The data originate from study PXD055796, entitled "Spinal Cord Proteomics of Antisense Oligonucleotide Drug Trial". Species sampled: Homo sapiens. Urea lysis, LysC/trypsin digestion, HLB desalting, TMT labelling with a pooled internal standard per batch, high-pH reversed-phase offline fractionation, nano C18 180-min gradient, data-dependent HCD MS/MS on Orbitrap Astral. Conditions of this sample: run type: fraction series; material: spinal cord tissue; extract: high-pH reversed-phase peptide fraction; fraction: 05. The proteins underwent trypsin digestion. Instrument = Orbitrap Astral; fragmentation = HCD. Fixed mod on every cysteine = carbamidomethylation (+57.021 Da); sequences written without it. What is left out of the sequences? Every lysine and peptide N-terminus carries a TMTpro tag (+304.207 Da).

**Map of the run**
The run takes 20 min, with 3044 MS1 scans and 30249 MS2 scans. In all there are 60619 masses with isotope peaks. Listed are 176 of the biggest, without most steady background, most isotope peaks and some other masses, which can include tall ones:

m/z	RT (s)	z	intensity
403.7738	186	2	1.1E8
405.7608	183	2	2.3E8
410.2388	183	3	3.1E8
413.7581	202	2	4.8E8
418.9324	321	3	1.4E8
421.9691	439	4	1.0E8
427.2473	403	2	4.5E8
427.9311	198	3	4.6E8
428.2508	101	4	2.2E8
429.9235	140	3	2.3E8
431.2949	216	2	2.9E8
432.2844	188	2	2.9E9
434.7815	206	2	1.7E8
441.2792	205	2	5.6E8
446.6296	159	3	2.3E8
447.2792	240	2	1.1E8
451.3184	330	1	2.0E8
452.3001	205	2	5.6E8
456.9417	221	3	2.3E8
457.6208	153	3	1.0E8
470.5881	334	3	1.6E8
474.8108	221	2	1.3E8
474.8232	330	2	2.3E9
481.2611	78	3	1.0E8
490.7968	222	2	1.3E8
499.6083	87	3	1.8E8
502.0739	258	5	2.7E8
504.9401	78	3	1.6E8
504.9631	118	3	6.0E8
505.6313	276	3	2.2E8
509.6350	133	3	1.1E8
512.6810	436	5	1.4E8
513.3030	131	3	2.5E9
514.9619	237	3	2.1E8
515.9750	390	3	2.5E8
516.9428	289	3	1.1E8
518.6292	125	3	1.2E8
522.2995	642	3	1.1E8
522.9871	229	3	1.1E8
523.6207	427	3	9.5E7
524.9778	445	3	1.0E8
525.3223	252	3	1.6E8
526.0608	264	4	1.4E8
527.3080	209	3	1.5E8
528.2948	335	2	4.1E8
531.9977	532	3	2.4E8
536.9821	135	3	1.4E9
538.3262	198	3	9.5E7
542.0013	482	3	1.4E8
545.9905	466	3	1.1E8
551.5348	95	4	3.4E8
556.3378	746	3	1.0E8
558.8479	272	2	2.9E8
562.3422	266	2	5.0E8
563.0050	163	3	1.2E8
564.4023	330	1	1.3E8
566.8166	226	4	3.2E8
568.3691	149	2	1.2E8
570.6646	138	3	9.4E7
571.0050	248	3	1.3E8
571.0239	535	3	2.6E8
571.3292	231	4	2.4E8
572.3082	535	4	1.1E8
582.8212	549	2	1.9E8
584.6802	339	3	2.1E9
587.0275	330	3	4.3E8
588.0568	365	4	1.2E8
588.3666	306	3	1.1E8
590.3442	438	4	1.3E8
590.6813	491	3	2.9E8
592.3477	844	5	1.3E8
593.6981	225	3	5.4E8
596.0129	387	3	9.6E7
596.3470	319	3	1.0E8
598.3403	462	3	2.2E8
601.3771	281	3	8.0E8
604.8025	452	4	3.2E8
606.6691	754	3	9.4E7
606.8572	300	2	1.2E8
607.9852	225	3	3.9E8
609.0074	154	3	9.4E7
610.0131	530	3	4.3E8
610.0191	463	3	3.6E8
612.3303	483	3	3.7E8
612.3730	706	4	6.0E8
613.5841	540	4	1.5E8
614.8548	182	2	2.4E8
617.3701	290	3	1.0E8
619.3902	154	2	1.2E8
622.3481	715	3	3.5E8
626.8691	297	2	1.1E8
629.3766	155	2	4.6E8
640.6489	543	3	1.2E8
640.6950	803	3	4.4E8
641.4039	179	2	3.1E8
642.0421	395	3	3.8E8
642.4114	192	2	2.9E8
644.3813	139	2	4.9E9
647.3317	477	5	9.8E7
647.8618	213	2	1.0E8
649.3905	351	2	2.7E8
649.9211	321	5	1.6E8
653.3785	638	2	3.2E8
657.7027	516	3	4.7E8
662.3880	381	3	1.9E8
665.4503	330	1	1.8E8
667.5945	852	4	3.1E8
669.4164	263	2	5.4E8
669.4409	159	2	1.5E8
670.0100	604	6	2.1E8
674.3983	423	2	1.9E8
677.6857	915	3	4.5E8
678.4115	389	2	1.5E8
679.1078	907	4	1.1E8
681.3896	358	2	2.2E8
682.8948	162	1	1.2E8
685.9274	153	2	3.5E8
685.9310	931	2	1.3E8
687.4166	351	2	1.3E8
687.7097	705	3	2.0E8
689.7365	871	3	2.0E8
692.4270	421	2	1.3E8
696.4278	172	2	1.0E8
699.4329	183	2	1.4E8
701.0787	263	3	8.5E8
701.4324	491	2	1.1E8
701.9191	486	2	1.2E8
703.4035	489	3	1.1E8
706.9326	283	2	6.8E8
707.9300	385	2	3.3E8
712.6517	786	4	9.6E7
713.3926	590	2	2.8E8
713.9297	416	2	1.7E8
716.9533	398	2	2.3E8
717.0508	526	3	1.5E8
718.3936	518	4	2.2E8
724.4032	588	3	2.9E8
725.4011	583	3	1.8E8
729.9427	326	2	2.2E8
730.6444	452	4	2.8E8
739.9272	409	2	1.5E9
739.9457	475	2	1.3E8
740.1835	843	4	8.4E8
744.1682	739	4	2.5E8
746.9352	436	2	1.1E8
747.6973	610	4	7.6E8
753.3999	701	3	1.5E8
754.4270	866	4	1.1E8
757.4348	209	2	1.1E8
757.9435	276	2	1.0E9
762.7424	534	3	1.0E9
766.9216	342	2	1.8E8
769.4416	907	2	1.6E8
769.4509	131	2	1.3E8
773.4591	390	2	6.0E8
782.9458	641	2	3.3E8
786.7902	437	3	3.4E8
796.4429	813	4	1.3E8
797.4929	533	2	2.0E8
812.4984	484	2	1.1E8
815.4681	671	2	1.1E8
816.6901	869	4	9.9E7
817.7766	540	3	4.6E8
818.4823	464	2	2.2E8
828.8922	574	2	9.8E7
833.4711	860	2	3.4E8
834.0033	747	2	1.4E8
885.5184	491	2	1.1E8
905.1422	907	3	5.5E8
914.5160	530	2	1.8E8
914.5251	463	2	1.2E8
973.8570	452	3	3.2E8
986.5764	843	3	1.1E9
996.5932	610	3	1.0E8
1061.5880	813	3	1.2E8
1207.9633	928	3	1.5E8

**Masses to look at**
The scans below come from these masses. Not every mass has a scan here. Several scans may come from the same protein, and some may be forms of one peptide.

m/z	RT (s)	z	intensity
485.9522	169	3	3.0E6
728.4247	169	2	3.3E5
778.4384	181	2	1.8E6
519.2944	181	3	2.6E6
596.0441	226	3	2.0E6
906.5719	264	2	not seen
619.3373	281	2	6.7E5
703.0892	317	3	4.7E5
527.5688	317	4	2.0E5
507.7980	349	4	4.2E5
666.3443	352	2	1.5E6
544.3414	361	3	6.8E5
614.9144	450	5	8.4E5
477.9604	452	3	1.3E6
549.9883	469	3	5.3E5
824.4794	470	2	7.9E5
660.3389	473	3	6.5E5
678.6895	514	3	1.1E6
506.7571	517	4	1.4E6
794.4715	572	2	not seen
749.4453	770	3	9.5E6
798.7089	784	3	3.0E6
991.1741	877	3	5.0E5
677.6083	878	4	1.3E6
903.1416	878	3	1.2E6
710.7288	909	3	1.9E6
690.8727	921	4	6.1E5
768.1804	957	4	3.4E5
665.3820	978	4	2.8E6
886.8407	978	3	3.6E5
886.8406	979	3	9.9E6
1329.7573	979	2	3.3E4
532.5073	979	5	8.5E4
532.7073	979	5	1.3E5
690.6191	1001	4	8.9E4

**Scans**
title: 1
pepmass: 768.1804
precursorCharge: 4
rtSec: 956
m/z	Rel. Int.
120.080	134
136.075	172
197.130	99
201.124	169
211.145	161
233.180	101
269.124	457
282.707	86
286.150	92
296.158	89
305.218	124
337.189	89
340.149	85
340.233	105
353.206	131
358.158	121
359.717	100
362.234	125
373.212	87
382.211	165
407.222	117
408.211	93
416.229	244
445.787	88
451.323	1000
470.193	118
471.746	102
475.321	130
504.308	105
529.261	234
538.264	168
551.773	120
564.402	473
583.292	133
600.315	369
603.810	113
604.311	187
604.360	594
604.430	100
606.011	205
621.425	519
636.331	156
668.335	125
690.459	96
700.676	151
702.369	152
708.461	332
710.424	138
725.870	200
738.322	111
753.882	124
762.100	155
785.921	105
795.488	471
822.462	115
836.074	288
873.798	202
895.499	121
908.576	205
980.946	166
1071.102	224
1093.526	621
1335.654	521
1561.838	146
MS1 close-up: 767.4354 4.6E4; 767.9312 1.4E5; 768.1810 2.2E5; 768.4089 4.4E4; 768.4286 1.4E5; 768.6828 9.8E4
Likeliest peptide: GIETGSEDLEILPNGLAFISSGLK isolated at M+1
Estimated probability: 98%
Source protein: Serum paraoxonase/arylesterase 1 (PON1, P27169)
Annotation: 451.32 y1, 564.40 y2, 282.71 y2++, 621.43 y3, 708.46 y4, 795.49 y5, 908.58 y6, 362.23 b1, 475.32 b2, 604.36 b3, 1093.53 b8, 1335.65 b10, 1561.84 b12, 690.46 y4-H2O, 445.79 y6-H2O++, 201.12 int. IS, 211.15 int. LP, 269.12 int. PNG, 340.15 int. EDL-H2O, 358.16 int. EDL, 382.21 int. LPNG, 600.32 int. PNGLAF, 120.08 Imm-F

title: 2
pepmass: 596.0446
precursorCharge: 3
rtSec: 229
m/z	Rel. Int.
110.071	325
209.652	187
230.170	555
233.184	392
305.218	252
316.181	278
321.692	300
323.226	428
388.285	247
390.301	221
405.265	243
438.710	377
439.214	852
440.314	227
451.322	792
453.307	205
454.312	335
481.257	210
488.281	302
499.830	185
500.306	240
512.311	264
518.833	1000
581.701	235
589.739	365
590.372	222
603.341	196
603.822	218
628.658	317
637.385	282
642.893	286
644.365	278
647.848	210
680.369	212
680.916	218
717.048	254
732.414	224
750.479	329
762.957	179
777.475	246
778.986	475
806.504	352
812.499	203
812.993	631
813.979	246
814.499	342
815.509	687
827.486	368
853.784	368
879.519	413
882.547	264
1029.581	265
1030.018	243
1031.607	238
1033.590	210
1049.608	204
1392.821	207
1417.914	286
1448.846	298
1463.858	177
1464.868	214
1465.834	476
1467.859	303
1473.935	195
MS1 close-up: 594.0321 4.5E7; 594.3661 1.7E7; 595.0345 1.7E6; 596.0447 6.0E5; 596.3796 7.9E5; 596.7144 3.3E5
Likeliest peptide: KAVELGEK
Estimated probability: 95%
Source protein: Ubiquitin carboxyl-terminal hydrolase 7 (USP7, Q93009)
Annotation: 451.32 y1, 637.39 y3, 750.48 y4, 879.52 y5, 1049.61 y7, 454.31 b3++, 518.83 b4++, 1031.61 y7-H2O, 590.37 prec-NH3+++

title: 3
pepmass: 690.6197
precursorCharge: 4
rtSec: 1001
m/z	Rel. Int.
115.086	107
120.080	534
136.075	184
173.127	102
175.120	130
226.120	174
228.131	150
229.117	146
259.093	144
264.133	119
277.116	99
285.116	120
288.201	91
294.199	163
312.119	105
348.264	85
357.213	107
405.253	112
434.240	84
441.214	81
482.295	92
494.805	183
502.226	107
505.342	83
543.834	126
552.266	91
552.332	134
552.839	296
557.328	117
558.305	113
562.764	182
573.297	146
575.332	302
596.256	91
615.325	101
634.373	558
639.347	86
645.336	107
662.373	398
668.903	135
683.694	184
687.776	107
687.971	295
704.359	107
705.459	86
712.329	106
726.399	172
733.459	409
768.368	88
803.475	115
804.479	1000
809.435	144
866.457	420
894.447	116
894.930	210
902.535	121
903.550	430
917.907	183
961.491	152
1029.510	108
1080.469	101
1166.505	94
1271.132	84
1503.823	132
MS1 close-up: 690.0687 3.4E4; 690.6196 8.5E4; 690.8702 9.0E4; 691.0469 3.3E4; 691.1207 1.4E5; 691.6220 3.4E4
Likeliest peptide: TIDIGVVTAEEALNYGFSGVMLR
Estimated probability: 99%
Source protein: NADH dehydrogenase [ubiquinone] iron-sulfur protein 2, mitochondrial (NDUFS2, O75306)
Annotation: 175.12 y1, 288.20 y2, 575.33 y5, 662.37 y6, 809.44 y7, 866.46 y8, 1029.51 y9, 634.37 b3, 804.48 b5, 903.55 b6, 1503.82 b12, 558.31 y5-NH3, 645.34 y6-NH3, 229.12 int. ID, 259.09 int. EE, 357.21 int. GVVT, 120.08 Imm-F, 136.08 Imm-Y

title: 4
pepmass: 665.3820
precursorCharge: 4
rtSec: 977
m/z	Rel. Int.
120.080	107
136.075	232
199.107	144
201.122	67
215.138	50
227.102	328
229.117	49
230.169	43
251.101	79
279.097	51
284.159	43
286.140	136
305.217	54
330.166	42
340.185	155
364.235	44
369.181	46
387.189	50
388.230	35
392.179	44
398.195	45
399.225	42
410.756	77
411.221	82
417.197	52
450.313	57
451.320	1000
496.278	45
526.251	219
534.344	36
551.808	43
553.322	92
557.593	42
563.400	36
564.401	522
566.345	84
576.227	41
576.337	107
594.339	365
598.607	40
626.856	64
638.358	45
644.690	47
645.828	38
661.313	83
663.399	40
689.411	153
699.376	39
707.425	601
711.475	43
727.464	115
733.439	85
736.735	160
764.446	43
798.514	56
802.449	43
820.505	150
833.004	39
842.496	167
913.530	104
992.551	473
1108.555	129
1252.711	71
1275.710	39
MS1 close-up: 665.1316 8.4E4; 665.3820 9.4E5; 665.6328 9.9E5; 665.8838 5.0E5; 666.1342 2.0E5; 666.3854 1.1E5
Likeliest peptide: TSTILGDITSIPELADYIK
Estimated probability: 99%
Source protein: Fermitin family homolog 2 (FERMT2, Q96AC1)
Annotation: 451.32 y1, 564.40 y2, 727.46 y3, 364.24 y3++, 842.50 y4, 913.53 y5, 1252.71 y8, 626.86 y8++, 594.34 b3, 707.43 b4, 820.51 b5, 992.55 b7, 576.34 b3-H2O, 689.41 b4-H2O, 1275.71 b10-H2O, 566.35 a3, 199.11 int. PE-CO, 201.12 int. SI, 215.14 int. TI, 227.10 int. PE, 229.12 int. DI, 251.10 int. DY-CO, 279.10 int. DY, 286.14 int. LGD, 330.17 int. DIT, 340.19 int. IPE, 387.19 int. GDIT, 392.18 int. DYI, 399.23 int. ILGD, 411.22 int. PELA, 417.20 int. DITS, 526.25 int. PELAD, 136.08 Imm-Y

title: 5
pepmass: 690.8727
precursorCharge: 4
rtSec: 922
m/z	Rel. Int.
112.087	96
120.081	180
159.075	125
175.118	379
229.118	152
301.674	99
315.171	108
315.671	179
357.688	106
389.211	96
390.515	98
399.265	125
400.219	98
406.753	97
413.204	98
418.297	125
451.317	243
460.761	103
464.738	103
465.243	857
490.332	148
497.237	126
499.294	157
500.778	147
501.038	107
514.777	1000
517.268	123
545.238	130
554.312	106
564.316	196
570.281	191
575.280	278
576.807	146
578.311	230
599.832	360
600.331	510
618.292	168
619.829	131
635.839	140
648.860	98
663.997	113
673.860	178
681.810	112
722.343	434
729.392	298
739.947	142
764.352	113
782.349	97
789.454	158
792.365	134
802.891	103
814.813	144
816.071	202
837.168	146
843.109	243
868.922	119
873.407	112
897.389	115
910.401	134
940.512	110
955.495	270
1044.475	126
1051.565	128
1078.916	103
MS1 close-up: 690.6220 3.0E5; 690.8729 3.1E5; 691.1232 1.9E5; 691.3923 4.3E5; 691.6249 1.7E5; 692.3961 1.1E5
Likeliest peptide: GHMLADVVAIIGTQDIVFGEVDR isolated at M+1
Estimated probability: 90%
Source protein: NADH dehydrogenase [ubiquinone] iron-sulfur protein 2, mitochondrial (NDUFS2, O75306)
Annotation: 175.12 y1, 389.21 y3, 575.28 y5, 722.34 y6, 499.29 b2, 315.67 b3++, 465.24 b6++, 514.78 b7++, 564.32 b8++, 599.83 b9++, 400.22 int. IGTQ, 112.09 Imm-R-NH3, 120.08 Imm-F, 600.33 b9++ iso1

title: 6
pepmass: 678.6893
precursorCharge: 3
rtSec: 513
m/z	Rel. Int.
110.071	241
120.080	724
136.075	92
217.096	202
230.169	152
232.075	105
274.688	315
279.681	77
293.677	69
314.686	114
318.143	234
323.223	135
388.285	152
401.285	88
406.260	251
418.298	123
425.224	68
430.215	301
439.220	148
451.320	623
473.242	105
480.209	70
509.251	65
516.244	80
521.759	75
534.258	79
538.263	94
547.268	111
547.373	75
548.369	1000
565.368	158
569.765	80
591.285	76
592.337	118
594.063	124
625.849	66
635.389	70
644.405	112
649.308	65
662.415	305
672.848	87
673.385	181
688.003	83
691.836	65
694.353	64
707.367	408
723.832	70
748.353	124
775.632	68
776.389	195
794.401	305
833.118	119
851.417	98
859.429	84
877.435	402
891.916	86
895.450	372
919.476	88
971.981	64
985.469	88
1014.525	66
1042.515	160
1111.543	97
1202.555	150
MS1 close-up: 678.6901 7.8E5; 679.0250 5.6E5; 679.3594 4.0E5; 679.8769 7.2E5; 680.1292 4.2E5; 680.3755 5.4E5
Likeliest peptide: TWDSTFCAVNPK
Estimated probability: 99%
Source protein: Coronin-1B (CORO1B, Q9BR76)
Annotation: 451.32 y1, 548.37 y2, 274.69 y2++, 662.42 y3, 406.26 b1, 592.34 b2, 707.37 b3, 794.40 b4, 895.45 b5, 1042.52 b6, 1202.56 b7, 644.41 y3-H2O, 776.39 b4-H2O, 877.44 b5-H2O, 1014.53 a6, 232.08 int. CA, 120.08 Imm-F

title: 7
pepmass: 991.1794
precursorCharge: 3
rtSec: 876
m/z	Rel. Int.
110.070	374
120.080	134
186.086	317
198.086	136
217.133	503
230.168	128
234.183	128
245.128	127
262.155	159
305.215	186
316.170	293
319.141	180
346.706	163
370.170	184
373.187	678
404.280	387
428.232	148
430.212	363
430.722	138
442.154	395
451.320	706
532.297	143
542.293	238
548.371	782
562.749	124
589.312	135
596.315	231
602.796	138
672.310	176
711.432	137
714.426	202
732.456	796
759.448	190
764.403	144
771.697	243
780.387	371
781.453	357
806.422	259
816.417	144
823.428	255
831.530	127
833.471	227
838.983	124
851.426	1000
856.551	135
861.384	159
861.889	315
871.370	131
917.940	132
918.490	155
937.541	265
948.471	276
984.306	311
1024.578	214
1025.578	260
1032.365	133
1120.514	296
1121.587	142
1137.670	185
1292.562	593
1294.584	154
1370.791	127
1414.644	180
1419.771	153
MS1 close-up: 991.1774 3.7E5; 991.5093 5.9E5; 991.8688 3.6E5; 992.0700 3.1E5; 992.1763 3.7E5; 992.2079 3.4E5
Likeliest peptide: VSCEAPGDGDPFQGLLSGVAQMK
Estimated probability: 99%
Source protein: EKC/KEOPS complex subunit GON7 (GON7, Q9BXV9)
Annotation: 451.32 y1, 781.45 y4, 937.54 y6, 1024.58 y7, 1137.67 y8, 404.28 b1, 780.39 b4, 851.43 b5, 948.47 b6, 1120.51 b8, 1292.56 b10, 823.43 a5, 373.19 int. PFQ, 430.21 int. VAQM, 442.15 int. PGDGD, 120.08 Imm-F, 305.22 whole tag, 1025.58 y7 iso1

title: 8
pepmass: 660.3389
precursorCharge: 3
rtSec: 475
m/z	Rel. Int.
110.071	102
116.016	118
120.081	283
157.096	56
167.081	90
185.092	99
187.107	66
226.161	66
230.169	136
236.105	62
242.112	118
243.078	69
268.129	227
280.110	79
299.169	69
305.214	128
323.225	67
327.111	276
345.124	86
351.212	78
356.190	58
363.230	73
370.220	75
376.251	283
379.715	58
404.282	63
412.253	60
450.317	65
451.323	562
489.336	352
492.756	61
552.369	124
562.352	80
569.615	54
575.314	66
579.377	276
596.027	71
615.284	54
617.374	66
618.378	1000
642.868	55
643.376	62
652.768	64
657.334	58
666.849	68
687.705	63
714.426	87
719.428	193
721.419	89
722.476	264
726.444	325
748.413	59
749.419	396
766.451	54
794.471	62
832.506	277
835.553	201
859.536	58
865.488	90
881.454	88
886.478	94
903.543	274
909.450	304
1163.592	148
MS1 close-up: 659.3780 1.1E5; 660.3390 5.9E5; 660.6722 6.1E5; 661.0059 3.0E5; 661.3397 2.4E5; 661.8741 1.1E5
Likeliest peptide: ALEMCPSCFQK
Estimated probability: 99%
Source protein: Tetratricopeptide repeat protein 1 (TTC1, Q99614)
Annotation: 451.32 y1, 226.16 y1++, 579.38 y2, 726.44 y3, 886.48 y4, 376.25 b1, 489.34 b2, 618.38 b3, 749.42 b4, 909.45 b5, 562.35 y2-NH3, 721.42 a4, 881.45 a5, 157.10 int. PS-CO, 167.08 int. PS-H2O, 185.09 int. PS, 327.11 int. CPS-H2O, 345.12 int. CPS, 120.08 Imm-F, 305.21 whole tag

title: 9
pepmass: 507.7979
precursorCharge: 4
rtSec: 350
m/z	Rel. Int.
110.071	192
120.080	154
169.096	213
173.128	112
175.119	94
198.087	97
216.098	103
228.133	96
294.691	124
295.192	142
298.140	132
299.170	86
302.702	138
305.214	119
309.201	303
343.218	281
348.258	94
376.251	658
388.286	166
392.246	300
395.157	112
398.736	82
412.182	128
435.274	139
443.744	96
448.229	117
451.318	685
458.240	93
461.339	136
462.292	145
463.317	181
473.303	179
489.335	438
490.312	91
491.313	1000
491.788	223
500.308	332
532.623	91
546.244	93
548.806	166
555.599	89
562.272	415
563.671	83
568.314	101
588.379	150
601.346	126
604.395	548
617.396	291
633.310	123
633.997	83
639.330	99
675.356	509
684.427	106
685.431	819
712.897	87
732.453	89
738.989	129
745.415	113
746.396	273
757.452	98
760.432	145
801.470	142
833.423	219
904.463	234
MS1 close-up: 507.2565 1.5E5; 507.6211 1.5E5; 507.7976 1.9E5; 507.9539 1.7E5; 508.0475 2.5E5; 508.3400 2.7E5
Likeliest peptide: SVLQSINPAEPHK
Estimated probability: 99%
Source protein: Semaphorin-7A (SEMA7A, O75326)
Annotation: 451.32 y1, 588.38 y2, 294.69 y2++, 685.43 y3, 343.22 y3++, 491.79 y6++, 548.81 y7++, 712.90 y10++, 392.25 b1, 491.31 b2, 604.40 b3, 732.45 b4, 398.74 y4-H2O++, 760.43 y11-H2O++, 473.30 b2-H2O, 801.47 b5-H2O, 463.32 a2, 169.10 int. PA, 198.09 int. QS-H2O, 216.10 int. QS, 228.13 int. IN, 298.14 int. PAE, 412.18 int. NPAE, 110.07 Imm-H, 305.21 whole tag

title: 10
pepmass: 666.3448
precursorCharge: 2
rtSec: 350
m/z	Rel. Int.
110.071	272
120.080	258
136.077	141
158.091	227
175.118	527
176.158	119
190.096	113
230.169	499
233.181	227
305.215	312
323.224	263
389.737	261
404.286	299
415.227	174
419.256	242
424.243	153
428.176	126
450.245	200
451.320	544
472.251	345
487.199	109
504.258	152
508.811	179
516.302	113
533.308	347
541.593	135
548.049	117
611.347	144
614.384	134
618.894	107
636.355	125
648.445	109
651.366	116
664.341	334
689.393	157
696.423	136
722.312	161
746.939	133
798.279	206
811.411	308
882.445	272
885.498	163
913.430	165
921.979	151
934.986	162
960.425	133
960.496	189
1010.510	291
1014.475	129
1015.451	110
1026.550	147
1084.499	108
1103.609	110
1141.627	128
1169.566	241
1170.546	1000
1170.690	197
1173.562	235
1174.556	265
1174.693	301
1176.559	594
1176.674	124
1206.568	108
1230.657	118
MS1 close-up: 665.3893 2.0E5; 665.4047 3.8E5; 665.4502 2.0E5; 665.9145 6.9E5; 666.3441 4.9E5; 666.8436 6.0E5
Likeliest peptide: NNMFAQFR
Estimated probability: 99%
Source protein: Exocyst complex component 6B (EXOC6B, Q9Y2D4)
Annotation: 175.12 y1, 450.25 y3, 913.43 y7, 419.26 b1, 533.31 b2, 664.34 b3, 811.41 b4, 882.45 b5, 1010.51 b6, 158.09 y1-NH3, 504.26 y4-NH3, 636.36 a3, 120.08 Imm-F, 305.22 whole tag

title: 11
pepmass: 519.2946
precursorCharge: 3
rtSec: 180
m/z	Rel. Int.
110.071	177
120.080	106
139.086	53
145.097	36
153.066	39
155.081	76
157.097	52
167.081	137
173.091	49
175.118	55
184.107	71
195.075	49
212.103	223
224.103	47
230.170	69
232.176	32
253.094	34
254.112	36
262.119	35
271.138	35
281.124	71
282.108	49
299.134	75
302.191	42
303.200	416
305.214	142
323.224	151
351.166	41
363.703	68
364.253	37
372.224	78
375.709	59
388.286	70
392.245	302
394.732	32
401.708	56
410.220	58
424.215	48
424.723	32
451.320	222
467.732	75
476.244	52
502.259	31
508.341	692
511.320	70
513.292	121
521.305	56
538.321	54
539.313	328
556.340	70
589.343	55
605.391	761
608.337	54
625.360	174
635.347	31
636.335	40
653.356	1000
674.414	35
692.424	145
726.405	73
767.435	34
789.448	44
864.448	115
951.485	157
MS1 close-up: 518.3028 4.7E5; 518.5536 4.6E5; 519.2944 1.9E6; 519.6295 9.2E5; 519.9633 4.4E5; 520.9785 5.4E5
Likeliest peptide: SFNPNSPGK
Estimated probability: 99%
Source protein: Serum paraoxonase/arylesterase 1 (PON1, P27169)
Annotation: 451.32 y1, 508.34 y2, 605.39 y3, 303.20 y3++, 692.42 y4, 392.25 b1, 539.31 b2, 653.36 b3, 864.45 b5, 951.49 b6, 674.41 y4-H2O, 789.45 y5-NH3, 394.73 y5-H2O++, 521.31 b2-H2O, 635.35 b3-H2O, 636.34 b3-NH3, 364.25 a1, 511.32 a2, 625.36 a3, 513.29 prec-H2O+++, 155.08 int. PG, 184.11 int. NP-CO, 212.10 int. NP, 262.12 int. FN, 281.12 int. PNS-H2O, 299.13 int. PNS, 120.08 Imm-F, 305.21 whole tag

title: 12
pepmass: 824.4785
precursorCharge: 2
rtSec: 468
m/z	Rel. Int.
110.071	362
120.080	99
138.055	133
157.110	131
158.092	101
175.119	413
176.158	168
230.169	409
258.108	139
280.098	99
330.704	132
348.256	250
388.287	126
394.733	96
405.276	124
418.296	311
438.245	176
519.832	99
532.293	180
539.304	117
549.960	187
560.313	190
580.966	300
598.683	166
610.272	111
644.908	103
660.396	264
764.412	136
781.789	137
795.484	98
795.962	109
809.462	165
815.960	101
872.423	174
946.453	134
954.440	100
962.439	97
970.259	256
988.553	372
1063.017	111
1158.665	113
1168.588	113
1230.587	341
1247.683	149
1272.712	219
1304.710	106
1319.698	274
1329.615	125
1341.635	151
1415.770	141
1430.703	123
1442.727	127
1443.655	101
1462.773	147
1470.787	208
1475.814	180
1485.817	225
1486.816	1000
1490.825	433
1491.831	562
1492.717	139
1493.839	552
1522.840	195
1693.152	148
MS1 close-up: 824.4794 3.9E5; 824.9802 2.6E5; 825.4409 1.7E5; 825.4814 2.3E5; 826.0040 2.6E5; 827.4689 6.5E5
Likeliest peptide: ANGLQSCVIIIR
Estimated probability: 90%
Source protein: Zinc finger RNA-binding protein (ZFR, Q96KR1)
Annotation: 175.12 y1, 988.55 y8, 1158.67 y10, 1272.71 y11, 660.40 b4, 1247.68 b9, 158.09 y1-NH3, 348.26 a1, 815.96 prec-NH3++

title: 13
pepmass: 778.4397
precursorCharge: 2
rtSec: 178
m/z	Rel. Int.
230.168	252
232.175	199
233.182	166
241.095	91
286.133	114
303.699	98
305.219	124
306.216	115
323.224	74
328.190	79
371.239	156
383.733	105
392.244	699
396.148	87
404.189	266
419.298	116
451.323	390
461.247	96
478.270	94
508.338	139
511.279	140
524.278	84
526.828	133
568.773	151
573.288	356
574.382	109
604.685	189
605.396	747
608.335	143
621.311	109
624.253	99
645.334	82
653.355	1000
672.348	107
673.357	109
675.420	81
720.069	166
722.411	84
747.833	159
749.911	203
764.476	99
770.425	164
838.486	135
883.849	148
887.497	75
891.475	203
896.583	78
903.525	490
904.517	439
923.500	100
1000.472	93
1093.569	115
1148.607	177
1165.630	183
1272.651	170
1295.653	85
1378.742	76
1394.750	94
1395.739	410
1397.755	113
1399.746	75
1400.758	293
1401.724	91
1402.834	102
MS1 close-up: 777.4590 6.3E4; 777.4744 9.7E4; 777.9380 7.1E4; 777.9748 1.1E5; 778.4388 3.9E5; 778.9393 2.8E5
The same neutral mass as scan 11, in a different charge state and at about the same time. Shared peaks include scan 11's b1, b3, y1, y2 and y3.
Likeliest peptide: SFNPNSPGK
Estimated probability: 95%
Source protein: Serum paraoxonase/arylesterase 1 (PON1, P27169)
Annotation: 451.32 y1, 508.34 y2, 605.40 y3, 903.53 y6, 392.24 b1, 653.36 b3

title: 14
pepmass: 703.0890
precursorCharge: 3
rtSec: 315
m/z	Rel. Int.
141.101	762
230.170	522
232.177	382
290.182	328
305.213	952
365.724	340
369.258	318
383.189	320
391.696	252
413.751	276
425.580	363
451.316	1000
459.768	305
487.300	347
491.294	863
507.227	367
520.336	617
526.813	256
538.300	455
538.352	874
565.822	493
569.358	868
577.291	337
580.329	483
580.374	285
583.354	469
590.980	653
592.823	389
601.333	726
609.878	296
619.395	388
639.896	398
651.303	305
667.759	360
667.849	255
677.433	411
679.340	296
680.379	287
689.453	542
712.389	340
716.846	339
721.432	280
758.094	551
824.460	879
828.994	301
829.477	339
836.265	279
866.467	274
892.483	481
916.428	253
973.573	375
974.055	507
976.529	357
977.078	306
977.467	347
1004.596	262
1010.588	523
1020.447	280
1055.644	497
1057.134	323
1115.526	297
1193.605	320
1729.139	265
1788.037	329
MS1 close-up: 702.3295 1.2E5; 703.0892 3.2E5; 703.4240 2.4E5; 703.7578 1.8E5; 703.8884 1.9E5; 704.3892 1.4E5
Likeliest peptide: KEDALLYQSK
Estimated probability: 99%
Source protein: Emerin (EMD, P50402)
Annotation: 451.32 y1, 538.35 y2, 829.48 y4, 1055.64 y6, 369.26 b1++, 491.29 b3++, 526.81 b4++, 583.35 b5++, 639.90 b6++, 721.43 b7++, 520.34 y2-H2O, 305.21 whole tag

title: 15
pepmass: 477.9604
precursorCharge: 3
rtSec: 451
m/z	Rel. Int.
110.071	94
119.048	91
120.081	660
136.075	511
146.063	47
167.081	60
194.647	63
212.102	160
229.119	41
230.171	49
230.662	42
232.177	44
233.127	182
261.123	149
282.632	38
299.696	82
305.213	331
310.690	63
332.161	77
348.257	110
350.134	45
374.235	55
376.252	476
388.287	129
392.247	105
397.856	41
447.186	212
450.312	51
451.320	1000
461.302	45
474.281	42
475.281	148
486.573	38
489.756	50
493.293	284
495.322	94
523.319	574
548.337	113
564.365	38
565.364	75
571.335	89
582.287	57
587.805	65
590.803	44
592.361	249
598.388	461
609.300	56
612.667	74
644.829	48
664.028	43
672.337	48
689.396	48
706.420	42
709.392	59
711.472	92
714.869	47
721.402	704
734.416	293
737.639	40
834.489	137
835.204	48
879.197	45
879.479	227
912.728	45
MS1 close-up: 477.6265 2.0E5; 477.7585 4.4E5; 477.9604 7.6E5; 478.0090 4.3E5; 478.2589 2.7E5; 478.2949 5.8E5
Likeliest peptide: STVELFK
Estimated probability: 80%
Other possibilities: STVEIFK (20%)
Source protein: Serum paraoxonase/arylesterase 1 (PON1, P27169) (or a close relative)
Annotation (best match): 451.32 y1, 598.39 y2, 299.70 y2++, 711.47 y3, 392.25 b1, 493.29 b2, 592.36 b3, 721.40 b4, 834.49 b5, 475.28 b2-H2O, 564.37 a3, 229.12 int. VE, 120.08 Imm-F, 305.21 whole tag

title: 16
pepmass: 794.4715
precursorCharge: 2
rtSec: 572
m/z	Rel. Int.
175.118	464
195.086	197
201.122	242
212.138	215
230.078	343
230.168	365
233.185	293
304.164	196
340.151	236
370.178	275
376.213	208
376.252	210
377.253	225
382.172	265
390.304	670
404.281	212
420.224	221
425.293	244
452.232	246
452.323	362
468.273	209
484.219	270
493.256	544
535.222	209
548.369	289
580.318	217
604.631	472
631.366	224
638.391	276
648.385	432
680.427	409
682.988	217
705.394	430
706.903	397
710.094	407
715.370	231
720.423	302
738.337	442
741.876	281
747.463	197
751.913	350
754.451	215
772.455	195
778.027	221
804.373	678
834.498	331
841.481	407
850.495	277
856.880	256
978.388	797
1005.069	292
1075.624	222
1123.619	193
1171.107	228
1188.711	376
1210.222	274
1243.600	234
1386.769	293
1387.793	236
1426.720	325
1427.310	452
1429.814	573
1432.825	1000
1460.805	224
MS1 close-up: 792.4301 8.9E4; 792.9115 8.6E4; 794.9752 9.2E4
Likeliest peptide: ITEVSLGALGPAR
Estimated probability: 99%
Source protein: Chondroadherin-like protein (CHADL, Q6NUI6)
Annotation: 175.12 y1, 754.45 y8, 841.48 y9, 648.39 b3, 1075.62 b8, 1188.71 b9, 390.30 a1

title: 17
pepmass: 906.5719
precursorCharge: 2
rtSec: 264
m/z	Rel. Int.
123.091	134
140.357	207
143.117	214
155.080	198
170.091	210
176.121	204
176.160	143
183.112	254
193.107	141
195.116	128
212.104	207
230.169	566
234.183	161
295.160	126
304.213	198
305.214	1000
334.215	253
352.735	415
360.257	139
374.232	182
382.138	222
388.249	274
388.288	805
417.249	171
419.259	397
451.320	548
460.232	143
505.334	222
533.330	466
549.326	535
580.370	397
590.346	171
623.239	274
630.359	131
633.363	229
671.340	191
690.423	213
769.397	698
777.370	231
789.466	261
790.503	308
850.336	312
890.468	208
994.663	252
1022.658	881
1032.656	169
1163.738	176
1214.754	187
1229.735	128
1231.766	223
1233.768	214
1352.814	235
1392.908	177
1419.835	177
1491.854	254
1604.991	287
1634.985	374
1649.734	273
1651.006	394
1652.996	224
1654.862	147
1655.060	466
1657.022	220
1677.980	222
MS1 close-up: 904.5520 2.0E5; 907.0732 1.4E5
Likeliest peptide: DIGKPIEK
Estimated probability: 99%
Source protein: Endothelial differentiation-related factor 1 (EDF1, O60869)
Annotation: 451.32 y1, 580.37 y2, 790.50 y4, 1392.91 y7, 533.33 b2, 590.35 b3, 1022.66 b4, 1214.75 b6-H2O, 505.33 a2, 994.66 a4, 305.21 whole tag

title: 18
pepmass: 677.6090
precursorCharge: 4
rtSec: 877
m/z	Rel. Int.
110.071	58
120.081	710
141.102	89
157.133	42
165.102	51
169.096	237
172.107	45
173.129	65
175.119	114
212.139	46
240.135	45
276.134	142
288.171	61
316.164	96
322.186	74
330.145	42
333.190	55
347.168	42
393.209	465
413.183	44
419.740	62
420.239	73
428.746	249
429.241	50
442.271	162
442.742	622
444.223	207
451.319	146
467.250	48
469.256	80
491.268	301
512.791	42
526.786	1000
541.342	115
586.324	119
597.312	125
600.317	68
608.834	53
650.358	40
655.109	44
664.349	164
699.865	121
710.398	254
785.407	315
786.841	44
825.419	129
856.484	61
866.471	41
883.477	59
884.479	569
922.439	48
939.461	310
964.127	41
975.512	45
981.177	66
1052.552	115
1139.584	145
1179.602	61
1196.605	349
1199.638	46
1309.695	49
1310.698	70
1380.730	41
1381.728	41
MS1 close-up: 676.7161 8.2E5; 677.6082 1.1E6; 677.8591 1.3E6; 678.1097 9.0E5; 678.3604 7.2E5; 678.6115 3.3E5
Likeliest peptide: HVEDVPAFQALGSLNDLQFFR
Estimated probability: 99%
Source protein: Zinc-alpha-2-glycoprotein (AZGP1, P25311)
Annotation: 175.12 y1, 322.19 y2, 469.26 y3, 597.31 y4, 710.40 y5, 825.42 y6, 939.46 y7, 1139.58 y9, 1196.61 y10, 1309.70 y11, 1380.73 y12, 442.27 b1, 541.34 b2, 785.41 b4, 393.21 b4++, 884.48 b5, 442.74 b5++, 491.27 b6++, 1052.55 b7, 526.79 b7++, 1199.64 b8, 600.32 b8++, 664.35 b9++, 699.87 b10++, 922.44 y7-NH3, 866.47 b5-H2O, 856.48 a5, 141.10 int. PA-CO, 169.10 int. PA, 276.13 int. FQ, 316.16 int. PAF, 347.17 int. AFQ, 444.22 int. PAFQ, 110.07 Imm-H, 120.08 Imm-F, 1310.70 y11 iso1, 1381.73 y12 iso1

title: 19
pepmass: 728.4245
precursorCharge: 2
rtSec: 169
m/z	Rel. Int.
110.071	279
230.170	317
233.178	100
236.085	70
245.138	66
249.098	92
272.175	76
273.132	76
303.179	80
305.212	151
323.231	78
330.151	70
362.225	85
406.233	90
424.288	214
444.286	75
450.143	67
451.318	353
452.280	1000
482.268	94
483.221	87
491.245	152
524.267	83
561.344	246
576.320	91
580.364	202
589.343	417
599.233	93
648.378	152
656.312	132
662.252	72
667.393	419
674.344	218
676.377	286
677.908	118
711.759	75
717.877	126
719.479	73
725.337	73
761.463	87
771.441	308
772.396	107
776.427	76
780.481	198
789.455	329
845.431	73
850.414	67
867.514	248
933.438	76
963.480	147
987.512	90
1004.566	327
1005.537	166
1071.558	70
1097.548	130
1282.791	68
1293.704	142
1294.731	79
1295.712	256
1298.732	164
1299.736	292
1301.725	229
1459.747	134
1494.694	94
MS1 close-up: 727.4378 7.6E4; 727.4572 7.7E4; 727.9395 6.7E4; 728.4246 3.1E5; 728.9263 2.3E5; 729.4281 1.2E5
Likeliest peptide: FHSLSEK
Estimated probability: 99%
Source protein: Thioredoxin (TXN, P10599)
Annotation: 451.32 y1, 580.36 y2, 667.39 y3, 780.48 y4, 867.51 y5, 1004.57 y6, 452.28 b1, 589.34 b2, 676.38 b3, 789.46 b4, 1005.54 b6, 771.44 b4-H2O, 987.51 b6-H2O, 424.29 a1, 561.34 a2, 648.38 a3, 761.46 a4, 110.07 Imm-H

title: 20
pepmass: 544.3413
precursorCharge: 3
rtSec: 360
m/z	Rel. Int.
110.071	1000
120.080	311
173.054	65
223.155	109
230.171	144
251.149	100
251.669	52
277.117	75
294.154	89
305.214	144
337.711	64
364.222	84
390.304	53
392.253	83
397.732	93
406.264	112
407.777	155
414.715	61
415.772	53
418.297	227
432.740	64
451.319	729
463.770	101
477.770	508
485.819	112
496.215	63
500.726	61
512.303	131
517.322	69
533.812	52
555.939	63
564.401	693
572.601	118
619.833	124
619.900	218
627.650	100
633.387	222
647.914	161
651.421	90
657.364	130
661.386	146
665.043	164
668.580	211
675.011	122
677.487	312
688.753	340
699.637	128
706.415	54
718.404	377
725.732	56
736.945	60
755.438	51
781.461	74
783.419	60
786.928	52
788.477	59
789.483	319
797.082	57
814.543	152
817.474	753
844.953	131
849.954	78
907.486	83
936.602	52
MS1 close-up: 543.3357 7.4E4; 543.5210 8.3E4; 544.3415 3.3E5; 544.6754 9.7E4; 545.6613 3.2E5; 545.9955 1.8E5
Likeliest peptide: LQDGVHIIK
Estimated probability: 99%
Source protein: Probable U3 small nucleolar RNA-associated protein 11 (UTP11, Q9Y3A2)
Annotation: 451.32 y1, 564.40 y2, 677.49 y3, 814.54 y4, 407.78 y4++, 485.82 y6++, 418.30 b1, 661.39 b3, 718.40 b4, 817.47 b5, 477.77 b6++, 390.30 a1, 633.39 a3, 789.48 a5, 173.05 int. DG, 223.16 int. HI-CO, 251.15 int. HI, 294.15 int. GVH, 110.07 Imm-H, 305.21 whole tag

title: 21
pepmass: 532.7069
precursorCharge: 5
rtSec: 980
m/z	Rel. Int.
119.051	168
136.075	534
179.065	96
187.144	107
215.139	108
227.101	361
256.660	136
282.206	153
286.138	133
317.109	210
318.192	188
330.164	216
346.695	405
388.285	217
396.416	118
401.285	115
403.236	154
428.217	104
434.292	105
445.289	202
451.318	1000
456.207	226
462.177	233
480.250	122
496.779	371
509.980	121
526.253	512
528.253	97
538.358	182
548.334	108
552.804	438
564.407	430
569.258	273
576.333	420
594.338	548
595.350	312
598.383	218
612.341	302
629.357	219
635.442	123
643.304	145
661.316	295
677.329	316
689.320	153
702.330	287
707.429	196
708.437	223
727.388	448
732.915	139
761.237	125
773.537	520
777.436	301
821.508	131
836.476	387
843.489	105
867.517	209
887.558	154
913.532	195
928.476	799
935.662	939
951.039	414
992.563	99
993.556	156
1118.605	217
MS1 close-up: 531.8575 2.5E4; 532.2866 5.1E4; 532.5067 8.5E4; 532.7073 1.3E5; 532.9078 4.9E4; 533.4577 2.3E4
Likeliest peptide: TSTILGDITSIPELADYIK isolated at M+1
Estimated probability: 90%
Source protein: Fermitin family homolog 2 (FERMT2, Q96AC1)
Annotation: 451.32 y1, 564.41 y2, 913.53 y5, 777.44 y11++, 594.34 b3, 707.43 b4, 992.56 b7, 434.29 y1-NH3, 1118.61 y18-NH3++, 576.33 b3-H2O, 286.14 int. LGD, 330.16 int. DIT, 526.25 int. PELAD, 689.32 int. PELADY, 136.08 Imm-Y, 708.44 b4 iso1

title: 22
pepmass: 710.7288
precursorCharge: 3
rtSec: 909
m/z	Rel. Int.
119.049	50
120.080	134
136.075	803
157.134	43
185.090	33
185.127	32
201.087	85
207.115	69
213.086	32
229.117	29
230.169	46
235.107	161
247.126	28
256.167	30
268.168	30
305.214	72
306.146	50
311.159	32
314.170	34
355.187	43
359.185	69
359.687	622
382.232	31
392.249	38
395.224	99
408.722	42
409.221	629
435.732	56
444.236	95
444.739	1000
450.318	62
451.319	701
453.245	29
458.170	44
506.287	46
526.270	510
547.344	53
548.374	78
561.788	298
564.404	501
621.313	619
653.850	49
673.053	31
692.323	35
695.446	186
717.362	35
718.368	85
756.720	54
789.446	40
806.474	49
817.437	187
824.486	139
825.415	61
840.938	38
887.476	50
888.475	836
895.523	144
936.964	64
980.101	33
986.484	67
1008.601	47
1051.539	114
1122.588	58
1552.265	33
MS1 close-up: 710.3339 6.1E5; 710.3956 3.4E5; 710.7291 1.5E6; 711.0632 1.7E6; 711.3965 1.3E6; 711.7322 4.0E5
Likeliest peptide: SNDPVAYALAEMLK
Estimated probability: 99%
Source protein: Tropomodulin-1 (TMOD1, P28289)
Annotation: 451.32 y1, 564.40 y2, 695.45 y3, 824.49 y4, 895.52 y5, 1008.60 y6, 392.25 b1, 506.29 b2, 621.31 b3, 718.37 b4, 817.44 b5, 888.48 b6, 1051.54 b7, 1122.59 b8, 806.47 y4-H2O, 789.45 a5, 157.13 int. AL-CO, 185.09 int. DP-CO, 185.13 int. AL, 201.09 int. AE, 213.09 int. DP, 235.11 int. AY, 256.17 int. ALA, 268.17 int. PVA, 306.15 int. AYA, 314.17 int. LAE, 136.08 Imm-Y, 305.21 whole tag

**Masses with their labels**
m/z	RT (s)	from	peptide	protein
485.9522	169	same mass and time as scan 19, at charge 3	FHSLSEK	TXN
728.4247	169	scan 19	FHSLSEK	TXN
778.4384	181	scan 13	SFNPNSPGK	PON1
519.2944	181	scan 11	SFNPNSPGK	PON1
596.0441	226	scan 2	KAVELGEK	USP7
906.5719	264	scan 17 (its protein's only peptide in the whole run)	DIGKPIEK	EDF1 (rests on one peptide)
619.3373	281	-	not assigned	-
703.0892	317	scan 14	KEDALLYQSK	EMD
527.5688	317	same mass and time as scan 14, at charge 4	KEDALLYQSK	EMD
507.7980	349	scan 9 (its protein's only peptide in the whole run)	SVLQSINPAEPHK	SEMA7A (rests on one peptide)
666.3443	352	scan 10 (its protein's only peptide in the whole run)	NNMFAQFR	EXOC6B (rests on one peptide)
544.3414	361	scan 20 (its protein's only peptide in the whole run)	LQDGVHIIK	UTP11 (rests on one peptide)
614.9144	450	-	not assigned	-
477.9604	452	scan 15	STVELFK (I or L uncertain)	PON1 (or a close relative)
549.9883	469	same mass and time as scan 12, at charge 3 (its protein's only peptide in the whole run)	ANGLQSCVIIIR	ZFR (rests on one peptide)
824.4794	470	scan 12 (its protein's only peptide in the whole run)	ANGLQSCVIIIR	ZFR (rests on one peptide)
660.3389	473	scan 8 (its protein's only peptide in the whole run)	ALEMCPSCFQK	TTC1 (rests on one peptide)
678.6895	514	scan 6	TWDSTFCAVNPK	CORO1B
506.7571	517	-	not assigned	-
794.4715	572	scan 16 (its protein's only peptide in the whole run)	ITEVSLGALGPAR	CHADL (rests on one peptide)
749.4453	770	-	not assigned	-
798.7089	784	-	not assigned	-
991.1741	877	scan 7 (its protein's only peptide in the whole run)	VSCEAPGDGDPFQGLLSGVAQMK	GON7 (rests on one peptide)
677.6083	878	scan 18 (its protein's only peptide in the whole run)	HVEDVPAFQALGSLNDLQFFR	AZGP1 (rests on one peptide)
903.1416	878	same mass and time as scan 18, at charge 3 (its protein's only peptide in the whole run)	HVEDVPAFQALGSLNDLQFFR	AZGP1 (rests on one peptide)
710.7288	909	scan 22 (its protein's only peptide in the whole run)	SNDPVAYALAEMLK	TMOD1 (rests on one peptide)
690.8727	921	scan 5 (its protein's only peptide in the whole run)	GHMLADVVAIIGTQDIVFGEVDR isolated at M+1	NDUFS2 (rests on one peptide)
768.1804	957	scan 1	GIETGSEDLEILPNGLAFISSGLK isolated at M+1	PON1
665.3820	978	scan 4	TSTILGDITSIPELADYIK	FERMT2
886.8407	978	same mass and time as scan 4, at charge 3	TSTILGDITSIPELADYIK	FERMT2
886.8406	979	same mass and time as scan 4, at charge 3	TSTILGDITSIPELADYIK	FERMT2
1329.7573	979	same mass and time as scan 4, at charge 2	TSTILGDITSIPELADYIK	FERMT2
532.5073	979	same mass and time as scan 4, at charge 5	TSTILGDITSIPELADYIK	FERMT2
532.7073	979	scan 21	TSTILGDITSIPELADYIK isolated at M+1	FERMT2
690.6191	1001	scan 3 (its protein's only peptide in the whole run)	TIDIGVVTAEEALNYGFSGVMLR	NDUFS2 (rests on one peptide)

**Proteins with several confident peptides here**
- Scans 1, 11, 13 and 15: 3 peptides of Serum paraoxonase/arylesterase 1 (PON1, P27169). These scans cover residues 47-70, 76-84 and 139-145 of its 355 residues. 1 of the peptides could also come from a close relative.
- Scans 3 and 5: 2 peptides of NADH dehydrogenase [ubiquinone] iron-sulfur protein 2, mitochondrial (NDUFS2, O75306). These scans cover residues 272-294 and 441-463 of its 463 residues.